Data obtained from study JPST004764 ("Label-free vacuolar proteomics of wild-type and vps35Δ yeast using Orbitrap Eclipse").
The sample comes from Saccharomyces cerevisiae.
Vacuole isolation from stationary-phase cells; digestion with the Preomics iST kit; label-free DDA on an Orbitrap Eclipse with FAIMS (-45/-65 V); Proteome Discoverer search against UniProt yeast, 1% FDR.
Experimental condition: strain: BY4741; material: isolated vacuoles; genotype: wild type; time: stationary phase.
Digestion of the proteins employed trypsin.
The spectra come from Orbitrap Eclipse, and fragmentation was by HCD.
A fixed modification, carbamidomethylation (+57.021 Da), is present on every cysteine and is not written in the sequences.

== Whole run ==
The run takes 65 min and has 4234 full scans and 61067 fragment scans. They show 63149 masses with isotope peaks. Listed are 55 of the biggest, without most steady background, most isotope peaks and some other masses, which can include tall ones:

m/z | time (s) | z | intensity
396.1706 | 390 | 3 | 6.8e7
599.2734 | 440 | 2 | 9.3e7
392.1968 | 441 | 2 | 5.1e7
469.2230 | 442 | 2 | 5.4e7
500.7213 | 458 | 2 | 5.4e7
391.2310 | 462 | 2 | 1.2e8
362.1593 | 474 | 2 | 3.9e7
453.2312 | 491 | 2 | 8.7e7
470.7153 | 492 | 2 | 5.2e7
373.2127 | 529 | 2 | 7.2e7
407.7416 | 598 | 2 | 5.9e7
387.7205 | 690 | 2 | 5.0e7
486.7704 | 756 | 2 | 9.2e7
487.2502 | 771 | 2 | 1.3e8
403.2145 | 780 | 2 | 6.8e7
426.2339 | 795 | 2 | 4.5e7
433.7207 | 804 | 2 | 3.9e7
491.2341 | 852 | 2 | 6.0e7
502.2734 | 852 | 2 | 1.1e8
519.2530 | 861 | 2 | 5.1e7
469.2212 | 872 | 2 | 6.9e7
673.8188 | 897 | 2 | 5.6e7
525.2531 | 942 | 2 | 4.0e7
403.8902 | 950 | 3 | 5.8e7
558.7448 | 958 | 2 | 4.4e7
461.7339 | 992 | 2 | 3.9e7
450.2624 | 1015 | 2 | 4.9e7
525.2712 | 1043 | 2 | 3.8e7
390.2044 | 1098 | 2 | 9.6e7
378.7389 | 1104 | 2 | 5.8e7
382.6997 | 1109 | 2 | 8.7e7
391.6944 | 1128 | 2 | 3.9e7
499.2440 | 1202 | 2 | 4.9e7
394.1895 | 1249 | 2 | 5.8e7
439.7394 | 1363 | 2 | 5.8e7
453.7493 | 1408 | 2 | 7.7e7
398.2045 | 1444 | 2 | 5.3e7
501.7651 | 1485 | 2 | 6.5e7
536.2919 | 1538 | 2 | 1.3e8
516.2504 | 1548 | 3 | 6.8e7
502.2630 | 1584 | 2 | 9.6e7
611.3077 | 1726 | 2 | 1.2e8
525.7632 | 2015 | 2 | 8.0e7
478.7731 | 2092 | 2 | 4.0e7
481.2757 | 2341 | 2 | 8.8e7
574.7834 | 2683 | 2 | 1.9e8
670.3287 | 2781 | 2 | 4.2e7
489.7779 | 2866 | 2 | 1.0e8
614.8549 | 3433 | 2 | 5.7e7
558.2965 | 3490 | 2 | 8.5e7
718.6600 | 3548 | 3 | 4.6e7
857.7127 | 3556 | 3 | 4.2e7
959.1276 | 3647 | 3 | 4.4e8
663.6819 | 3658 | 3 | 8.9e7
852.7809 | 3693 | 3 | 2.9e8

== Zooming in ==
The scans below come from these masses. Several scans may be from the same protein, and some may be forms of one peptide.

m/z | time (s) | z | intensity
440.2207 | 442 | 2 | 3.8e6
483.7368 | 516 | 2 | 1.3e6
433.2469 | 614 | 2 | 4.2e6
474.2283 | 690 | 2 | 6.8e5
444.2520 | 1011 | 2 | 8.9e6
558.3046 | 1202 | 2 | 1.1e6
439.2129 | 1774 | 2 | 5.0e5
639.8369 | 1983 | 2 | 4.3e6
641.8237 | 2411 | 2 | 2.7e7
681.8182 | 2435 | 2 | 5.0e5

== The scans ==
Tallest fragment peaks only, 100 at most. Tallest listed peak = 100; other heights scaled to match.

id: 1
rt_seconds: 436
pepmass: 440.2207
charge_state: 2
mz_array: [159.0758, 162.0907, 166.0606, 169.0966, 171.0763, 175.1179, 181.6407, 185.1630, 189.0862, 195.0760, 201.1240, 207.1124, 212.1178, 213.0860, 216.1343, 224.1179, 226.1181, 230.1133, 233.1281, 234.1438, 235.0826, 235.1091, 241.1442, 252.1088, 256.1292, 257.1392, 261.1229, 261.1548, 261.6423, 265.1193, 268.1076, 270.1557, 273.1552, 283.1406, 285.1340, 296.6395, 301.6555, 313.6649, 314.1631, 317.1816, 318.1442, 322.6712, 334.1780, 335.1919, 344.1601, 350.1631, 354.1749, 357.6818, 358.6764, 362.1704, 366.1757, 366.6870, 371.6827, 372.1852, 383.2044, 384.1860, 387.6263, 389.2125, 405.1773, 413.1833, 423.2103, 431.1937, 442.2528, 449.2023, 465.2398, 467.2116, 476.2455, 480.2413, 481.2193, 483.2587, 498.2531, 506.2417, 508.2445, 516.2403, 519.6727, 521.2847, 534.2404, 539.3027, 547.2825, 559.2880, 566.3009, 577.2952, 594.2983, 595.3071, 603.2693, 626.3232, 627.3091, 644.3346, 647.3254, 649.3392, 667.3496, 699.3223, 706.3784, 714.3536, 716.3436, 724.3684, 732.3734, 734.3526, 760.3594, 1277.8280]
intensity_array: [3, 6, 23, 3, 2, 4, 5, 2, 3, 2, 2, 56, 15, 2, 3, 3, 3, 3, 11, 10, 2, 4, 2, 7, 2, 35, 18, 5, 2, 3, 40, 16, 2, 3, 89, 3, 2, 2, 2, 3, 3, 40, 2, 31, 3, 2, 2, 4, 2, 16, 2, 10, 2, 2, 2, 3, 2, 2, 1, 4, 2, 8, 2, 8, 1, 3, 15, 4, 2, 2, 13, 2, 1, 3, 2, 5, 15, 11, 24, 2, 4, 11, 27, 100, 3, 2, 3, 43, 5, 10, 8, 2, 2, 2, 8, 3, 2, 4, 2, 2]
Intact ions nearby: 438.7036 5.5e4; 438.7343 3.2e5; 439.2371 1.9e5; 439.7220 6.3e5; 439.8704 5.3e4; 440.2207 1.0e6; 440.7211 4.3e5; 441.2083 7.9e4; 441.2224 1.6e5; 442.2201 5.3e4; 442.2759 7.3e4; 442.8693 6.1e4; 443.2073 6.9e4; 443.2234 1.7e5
Fragment matches:
234.1438,y2
335.1919,y3
498.2531,y4
595.3071,y5
366.6870,y6++
285.1340,b2
216.1343,y2-H2O
317.1816,y3-H2O
480.2413,y4-H2O
577.2952,y5-H2O
714.3536,y6-H2O
357.6818,y6-H2O++
257.1392,a2
344.1601,PYT-H2O internal
362.1704,PYT internal
449.2023,PYTS internal
Best candidate: FHPYTSK
Chance of being right: 99%
Source protein: Vacuolar membrane protease (PFF1, P38244) (or a close relative)

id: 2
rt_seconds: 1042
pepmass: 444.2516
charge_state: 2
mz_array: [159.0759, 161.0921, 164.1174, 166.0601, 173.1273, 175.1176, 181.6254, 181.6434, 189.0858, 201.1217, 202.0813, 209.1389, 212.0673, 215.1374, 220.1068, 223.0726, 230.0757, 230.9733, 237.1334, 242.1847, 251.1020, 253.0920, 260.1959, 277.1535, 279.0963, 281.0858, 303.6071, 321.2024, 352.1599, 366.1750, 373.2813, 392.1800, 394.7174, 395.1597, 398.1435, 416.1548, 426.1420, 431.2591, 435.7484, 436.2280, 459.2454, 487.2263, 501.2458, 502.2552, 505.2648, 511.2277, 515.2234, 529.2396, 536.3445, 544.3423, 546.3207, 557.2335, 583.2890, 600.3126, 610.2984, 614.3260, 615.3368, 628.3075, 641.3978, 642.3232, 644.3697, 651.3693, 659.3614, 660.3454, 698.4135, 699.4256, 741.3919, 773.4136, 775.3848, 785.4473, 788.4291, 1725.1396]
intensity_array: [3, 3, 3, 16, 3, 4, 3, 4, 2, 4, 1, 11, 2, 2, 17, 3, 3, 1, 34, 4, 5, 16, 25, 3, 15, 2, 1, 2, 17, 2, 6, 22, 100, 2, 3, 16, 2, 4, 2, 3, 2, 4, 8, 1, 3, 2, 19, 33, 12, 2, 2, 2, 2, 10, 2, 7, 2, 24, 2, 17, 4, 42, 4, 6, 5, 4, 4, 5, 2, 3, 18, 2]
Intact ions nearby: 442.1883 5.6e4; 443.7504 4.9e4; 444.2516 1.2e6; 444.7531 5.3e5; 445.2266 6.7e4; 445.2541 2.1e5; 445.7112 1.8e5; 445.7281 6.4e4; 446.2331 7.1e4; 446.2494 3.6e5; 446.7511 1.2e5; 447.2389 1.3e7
Fragment matches:
260.1959,y2
373.2813,y3
536.3445,y4
651.3693,y5
788.4291,y6
394.7174,y6++
237.1334,b2
352.1599,b3
515.2234,b4
628.3075,b5
741.3919,b6
242.1847,y2-H2O
610.2984,b5-H2O
209.1389,a2
487.2263,a4
600.3126,a5
251.1020,DY-CO internal
253.0920,HD internal
277.1535,YL internal
279.0963,DY internal
392.1800,DYL internal
416.1548,HDY internal
505.2648,DYLL internal
529.2396,HDYL internal
Best candidate: VHDYLLK
Chance of being right: 99%
Source protein: Vacuolar membrane protease (PFF1, P38244) (or a close relative)

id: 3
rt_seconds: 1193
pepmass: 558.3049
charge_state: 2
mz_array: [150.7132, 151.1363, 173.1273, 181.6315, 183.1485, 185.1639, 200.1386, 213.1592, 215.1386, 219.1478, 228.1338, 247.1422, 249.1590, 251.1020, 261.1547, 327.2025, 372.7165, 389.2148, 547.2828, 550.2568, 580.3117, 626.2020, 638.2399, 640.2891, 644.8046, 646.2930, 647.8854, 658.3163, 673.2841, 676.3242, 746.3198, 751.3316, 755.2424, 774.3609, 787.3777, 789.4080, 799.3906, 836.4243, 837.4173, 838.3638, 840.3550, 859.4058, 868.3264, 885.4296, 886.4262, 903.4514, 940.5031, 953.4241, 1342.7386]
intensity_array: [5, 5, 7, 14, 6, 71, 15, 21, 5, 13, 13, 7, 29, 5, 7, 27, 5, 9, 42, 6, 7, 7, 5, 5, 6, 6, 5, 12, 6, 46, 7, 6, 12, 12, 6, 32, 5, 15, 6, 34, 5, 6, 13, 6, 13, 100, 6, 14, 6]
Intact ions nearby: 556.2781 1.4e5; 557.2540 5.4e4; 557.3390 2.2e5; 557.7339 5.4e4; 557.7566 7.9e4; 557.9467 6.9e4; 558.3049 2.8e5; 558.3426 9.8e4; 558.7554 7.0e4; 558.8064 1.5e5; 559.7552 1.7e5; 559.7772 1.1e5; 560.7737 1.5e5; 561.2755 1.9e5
Fragment matches:
261.1547,y3
389.2148,y5
547.2828,y7
676.3242,y8
789.4080,y9
903.4514,y10
213.1592,b2
327.2025,b3
658.3163,y8-H2O
886.4262,y10-NH3
185.1639,a2
200.1386,IN-CO internal
228.1338,IN internal
Best candidate: VINLEGTGAGGK
Chance of being right: 99%
Source protein: Vacuolar membrane protease (PFF1, P38244) (or a close relative)

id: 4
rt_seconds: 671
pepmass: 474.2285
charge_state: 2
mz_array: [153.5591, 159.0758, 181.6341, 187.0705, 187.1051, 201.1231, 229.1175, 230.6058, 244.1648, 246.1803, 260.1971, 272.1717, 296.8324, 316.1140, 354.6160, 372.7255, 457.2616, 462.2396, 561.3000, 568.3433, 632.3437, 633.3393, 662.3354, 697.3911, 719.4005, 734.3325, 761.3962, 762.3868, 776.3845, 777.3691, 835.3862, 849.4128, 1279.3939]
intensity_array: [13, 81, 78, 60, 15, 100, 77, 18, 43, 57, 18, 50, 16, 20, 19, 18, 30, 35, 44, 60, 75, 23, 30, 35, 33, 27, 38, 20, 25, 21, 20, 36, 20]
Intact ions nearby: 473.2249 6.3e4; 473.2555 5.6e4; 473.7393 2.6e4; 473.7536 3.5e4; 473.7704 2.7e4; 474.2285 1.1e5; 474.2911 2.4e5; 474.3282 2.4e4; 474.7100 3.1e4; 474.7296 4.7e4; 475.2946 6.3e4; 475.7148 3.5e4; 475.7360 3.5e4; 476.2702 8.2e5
Fragment matches:
244.1648,y2
462.2396,y4
561.3000,y5
632.3437,y6
761.3962,y7
187.0705,b2
316.1140,b3
568.3433,y6-CH4SO
697.3911,y7-CH4SO
159.0758,a2
Best candidate: DAEAVM[+15.9949]APK
Chance of being right: 99%
Source protein: Protein MRH1 (MRH1, Q12117)

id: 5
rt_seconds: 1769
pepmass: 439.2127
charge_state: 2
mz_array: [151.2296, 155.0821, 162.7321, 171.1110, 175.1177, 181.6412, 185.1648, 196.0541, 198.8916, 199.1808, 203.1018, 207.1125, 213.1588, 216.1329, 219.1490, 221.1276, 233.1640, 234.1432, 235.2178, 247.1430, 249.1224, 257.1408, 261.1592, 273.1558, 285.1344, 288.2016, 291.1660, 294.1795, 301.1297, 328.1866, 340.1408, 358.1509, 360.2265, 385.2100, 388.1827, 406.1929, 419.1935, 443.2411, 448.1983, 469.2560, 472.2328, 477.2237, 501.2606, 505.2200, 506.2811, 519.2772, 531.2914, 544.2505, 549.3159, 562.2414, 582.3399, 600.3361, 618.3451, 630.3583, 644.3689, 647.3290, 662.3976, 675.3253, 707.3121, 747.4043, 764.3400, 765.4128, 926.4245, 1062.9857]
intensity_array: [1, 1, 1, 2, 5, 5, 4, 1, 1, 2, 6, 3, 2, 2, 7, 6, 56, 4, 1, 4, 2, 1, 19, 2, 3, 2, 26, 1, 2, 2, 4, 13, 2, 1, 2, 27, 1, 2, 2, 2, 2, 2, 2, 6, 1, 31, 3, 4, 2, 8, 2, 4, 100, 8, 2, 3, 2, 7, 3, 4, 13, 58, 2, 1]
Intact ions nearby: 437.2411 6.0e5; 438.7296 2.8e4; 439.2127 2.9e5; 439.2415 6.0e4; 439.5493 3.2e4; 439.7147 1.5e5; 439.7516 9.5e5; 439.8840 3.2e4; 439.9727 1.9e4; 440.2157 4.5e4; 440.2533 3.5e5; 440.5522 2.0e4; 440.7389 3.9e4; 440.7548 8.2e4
Fragment matches:
203.1018,y2
544.2505,y5
707.3121,y6
764.3400,y7
171.1110,b2
675.3253,b6
647.3290,a6
Best candidate: LGYHFGPS
Chance of being right: 60%
Source protein: Protein MRH1 (MRH1, Q12117), if the peptide is right

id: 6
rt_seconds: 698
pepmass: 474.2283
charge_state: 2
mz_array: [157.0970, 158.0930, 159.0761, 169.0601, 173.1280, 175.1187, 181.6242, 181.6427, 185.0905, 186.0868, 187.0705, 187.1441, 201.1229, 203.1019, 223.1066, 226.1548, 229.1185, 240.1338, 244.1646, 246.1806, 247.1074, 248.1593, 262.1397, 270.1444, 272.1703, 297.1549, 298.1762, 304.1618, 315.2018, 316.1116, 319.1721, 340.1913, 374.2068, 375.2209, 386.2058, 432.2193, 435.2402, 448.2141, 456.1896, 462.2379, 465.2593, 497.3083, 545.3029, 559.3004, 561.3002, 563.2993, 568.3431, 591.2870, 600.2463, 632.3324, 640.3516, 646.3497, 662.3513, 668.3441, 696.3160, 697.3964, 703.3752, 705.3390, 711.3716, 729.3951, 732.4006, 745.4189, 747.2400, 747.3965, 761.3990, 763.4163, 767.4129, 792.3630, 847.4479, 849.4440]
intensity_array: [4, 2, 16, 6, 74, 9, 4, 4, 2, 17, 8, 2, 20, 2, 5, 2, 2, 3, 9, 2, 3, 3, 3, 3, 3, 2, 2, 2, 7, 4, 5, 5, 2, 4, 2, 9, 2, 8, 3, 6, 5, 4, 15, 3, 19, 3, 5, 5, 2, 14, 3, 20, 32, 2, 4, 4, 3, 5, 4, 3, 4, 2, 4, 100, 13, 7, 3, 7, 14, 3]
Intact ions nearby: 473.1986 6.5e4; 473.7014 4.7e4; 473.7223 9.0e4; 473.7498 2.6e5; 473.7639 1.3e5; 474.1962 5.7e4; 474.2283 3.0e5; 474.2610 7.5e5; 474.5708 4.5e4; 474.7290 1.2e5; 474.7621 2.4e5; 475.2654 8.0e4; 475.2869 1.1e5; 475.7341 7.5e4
The same precursor as scan 4 and at about the same time. The peaks in common include scan 4's b2, b3, y2, y4, y5, y6 and y7.
Fragment matches:
244.1646,y2
315.2018,y3
462.2379,y4
561.3002,y5
632.3324,y6
761.3990,y7
187.0705,b2
316.1116,b3
226.1548,y2-H2O
298.1762,y3-NH3
223.1066,y4-NH3++
497.3083,y5-CH4SO
568.3431,y6-CH4SO
169.0601,b2-H2O
159.0761,a2
Best candidate: DAEAVM[+15.9949]APK
Chance of being right: 99%
Source protein: Protein MRH1 (MRH1, Q12117)

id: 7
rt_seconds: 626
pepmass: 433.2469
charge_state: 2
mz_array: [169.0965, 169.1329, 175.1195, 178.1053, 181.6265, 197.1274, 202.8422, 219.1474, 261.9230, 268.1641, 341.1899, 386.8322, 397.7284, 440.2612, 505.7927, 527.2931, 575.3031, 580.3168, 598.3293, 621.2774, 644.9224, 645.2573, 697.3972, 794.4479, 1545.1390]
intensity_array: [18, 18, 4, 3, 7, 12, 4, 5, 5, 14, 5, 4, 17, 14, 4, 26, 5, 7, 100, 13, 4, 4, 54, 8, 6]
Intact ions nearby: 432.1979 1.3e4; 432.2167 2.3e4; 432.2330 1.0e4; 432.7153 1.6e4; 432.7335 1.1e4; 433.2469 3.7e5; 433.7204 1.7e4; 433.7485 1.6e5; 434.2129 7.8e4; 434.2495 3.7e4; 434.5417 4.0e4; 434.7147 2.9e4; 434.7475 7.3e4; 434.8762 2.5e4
Fragment matches:
440.2612,y4
527.2931,y5
598.3293,y6
697.3972,y7
794.4479,y8
397.7284,y8++
169.0965,b2
268.1641,b3
580.3168,y6-H2O
169.1329,PV-CO internal
197.1274,PV internal
341.1899,SPR internal
Best candidate: APVASPRPA
Chance of being right: 99%
Source protein: Protein MRH1 (MRH1, Q12117)

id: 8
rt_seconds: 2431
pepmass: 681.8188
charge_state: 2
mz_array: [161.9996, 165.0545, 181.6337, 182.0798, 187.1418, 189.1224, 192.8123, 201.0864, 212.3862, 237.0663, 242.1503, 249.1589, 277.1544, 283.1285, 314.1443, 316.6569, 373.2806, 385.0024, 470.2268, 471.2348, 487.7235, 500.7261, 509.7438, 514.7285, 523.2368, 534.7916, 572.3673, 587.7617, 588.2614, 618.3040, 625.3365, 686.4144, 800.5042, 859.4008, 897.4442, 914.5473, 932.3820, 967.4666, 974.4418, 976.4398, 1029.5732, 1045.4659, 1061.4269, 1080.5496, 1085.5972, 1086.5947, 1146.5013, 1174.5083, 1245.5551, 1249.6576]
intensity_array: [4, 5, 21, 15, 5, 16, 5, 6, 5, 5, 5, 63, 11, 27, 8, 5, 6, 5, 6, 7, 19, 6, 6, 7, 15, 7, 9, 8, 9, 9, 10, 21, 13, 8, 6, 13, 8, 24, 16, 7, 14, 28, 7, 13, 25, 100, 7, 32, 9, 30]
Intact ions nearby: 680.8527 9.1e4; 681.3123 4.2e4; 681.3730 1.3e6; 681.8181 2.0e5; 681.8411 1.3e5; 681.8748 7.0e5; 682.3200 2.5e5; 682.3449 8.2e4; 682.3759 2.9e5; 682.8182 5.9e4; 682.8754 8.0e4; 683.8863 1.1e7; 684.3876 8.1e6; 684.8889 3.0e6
Fragment matches:
189.1224,y2
471.2348,b4
618.3040,b5
859.4008,b8
974.4418,b9
487.7235,b9++
1045.4659,b10
523.2368,b10++
1174.5083,b11
587.7617,b11++
1245.5551,b12
588.2614,b11++ iso1
Best candidate: LGYHFGPSDAEAV
Chance of being right: 99%
Source protein: Protein MRH1 (MRH1, Q12117)

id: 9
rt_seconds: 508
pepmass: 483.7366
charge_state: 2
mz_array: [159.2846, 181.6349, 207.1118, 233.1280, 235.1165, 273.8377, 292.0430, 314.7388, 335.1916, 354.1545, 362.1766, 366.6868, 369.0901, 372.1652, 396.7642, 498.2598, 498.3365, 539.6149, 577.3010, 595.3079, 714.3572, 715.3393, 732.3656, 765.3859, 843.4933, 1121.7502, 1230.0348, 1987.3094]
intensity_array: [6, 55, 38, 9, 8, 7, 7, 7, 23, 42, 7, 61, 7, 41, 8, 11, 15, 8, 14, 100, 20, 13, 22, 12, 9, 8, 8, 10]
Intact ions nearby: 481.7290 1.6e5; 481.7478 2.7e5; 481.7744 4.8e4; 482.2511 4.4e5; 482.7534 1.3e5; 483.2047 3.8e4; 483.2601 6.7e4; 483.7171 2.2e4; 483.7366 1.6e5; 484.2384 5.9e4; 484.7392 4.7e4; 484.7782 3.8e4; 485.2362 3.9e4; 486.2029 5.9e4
Relative to scan 1, the neutral mass is about 87.03 Da heavier. Shared peaks include that scan's y3, y4, y5 and y6++. Shifted by that mass: that scan's b2 to 372.1652 (b3 here).
Fragment matches:
335.1916,y3
498.2598,y4
595.3079,y5
732.3656,y6
366.6868,y6++
372.1652,b3
577.3010,y5-H2O
714.3572,y6-H2O
715.3393,y6-NH3
354.1545,b3-H2O
207.1118,a2
235.1165,HP internal
Best candidate: SFHPYTSK
Chance of being right: 99%
Source protein: Vacuolar membrane protease (PFF1, P38244) (or a close relative)

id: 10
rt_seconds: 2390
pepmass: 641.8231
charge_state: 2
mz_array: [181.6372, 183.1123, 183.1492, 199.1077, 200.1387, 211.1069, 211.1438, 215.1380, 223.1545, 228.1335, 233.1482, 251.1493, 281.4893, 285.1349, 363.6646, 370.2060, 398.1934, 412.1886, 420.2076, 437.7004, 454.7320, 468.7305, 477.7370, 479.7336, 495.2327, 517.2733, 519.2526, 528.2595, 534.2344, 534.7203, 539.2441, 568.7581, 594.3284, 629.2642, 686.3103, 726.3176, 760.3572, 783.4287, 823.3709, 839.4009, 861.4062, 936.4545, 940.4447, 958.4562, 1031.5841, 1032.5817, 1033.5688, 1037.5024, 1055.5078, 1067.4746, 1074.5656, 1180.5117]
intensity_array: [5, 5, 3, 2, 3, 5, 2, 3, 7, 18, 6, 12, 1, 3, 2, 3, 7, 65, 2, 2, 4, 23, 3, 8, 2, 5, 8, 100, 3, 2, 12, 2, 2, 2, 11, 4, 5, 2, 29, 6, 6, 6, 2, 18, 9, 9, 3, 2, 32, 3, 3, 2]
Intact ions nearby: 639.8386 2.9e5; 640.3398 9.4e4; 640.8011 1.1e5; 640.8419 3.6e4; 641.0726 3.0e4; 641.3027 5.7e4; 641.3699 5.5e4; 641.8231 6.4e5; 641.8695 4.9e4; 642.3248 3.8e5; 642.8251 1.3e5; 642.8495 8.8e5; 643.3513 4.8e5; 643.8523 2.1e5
Fragment matches:
233.1482,y2
370.2060,y3
517.2733,y4
760.3572,y7
861.4062,y8
958.4562,y9
479.7336,y9++
1055.5078,y10
528.2595,y10++
228.1335,b2
215.1380,y2-H2O
940.4447,y9-H2O
1037.5024,y10-H2O
519.2526,y10-H2O++
211.1069,b2-NH3
200.1387,a2
199.1077,PT internal
223.1545,HI-CO internal
251.1493,HI internal
285.1349,FH internal
539.2441,PPTGAD internal
Best candidate: INPPTGADFHIT
Chance of being right: 99%
Source protein: Protein MRH1 (MRH1, Q12117) (or a close relative)

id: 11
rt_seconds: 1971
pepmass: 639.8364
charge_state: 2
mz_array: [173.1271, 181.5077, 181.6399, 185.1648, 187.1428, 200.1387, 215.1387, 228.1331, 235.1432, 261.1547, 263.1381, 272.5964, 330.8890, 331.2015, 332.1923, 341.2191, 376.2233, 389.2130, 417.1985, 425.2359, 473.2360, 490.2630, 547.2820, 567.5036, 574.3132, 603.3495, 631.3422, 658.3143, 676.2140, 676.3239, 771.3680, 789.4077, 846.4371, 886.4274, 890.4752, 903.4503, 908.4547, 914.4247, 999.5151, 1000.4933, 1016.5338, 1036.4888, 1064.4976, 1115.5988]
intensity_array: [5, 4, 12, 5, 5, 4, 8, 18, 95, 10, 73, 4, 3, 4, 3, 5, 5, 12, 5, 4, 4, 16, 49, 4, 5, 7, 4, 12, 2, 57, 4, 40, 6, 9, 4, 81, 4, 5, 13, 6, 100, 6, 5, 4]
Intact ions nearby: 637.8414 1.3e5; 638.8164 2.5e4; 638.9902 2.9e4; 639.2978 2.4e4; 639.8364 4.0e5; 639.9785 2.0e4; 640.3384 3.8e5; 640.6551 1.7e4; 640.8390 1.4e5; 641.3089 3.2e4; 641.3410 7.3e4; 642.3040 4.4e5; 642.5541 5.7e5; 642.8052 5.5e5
Relative to scan 3, this peptide measures about 163.06 Da heavier. Recurring here: that scan's y3, y5, y7, y8 and y10. Moved by the same mass: that scan's b2 to 376.2233 (b3 here), b3 to 490.2630 (b4 here).
Fragment matches:
261.1547,y3
332.1923,y4
389.2130,y5
547.2820,y7
676.3239,y8
903.4503,y10
1016.5338,y11
1115.5988,y12
263.1381,b2
376.2233,b3
490.2630,b4
603.3495,b5
789.4077,b7
658.3143,y8-H2O
886.4274,y10-NH3
999.5151,y11-NH3
473.2360,b4-NH3
235.1432,a2
200.1387,IN-CO internal
228.1331,IN internal
341.2191,INL internal
Best candidate: YVINLEGTGAGGK
Chance of being right: 99%
Source protein: Vacuolar membrane protease (PFF1, P38244) (or a close relative)

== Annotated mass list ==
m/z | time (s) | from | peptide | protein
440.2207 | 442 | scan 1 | FHPYTSK | PFF1 (or a close relative)
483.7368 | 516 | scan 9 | SFHPYTSK | PFF1 (or a close relative)
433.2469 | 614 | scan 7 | APVASPRPA | MRH1
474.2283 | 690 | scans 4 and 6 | DAEAVM[+15.9949]APK | MRH1
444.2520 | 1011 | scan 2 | VHDYLLK | PFF1 (or a close relative)
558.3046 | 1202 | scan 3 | VINLEGTGAGGK | PFF1 (or a close relative)
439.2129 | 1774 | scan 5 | LGYHFGPS (uncertain) | MRH1, if the peptide is right
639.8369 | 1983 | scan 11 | YVINLEGTGAGGK | PFF1 (or a close relative)
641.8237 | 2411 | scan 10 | INPPTGADFHIT | MRH1 (or a close relative)
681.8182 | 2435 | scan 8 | LGYHFGPSDAEAV | MRH1

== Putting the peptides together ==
- Scans 1, 2, 3, 9 and 11: 5 peptides of Vacuolar membrane protease (PFF1, P38244). These scans cover residues 70-77, 82-88 and 221-233 of its 976 residues. Each could also come from a close relative.
- Scans 4, 6, 7, 8 and 10: 4 peptides of Protein MRH1 (MRH1, Q12117). These scans cover residues 18-29 and 268-293 of its 320 residues. 1 of the peptides could also come from a close relative. Scan 5 may belong here too.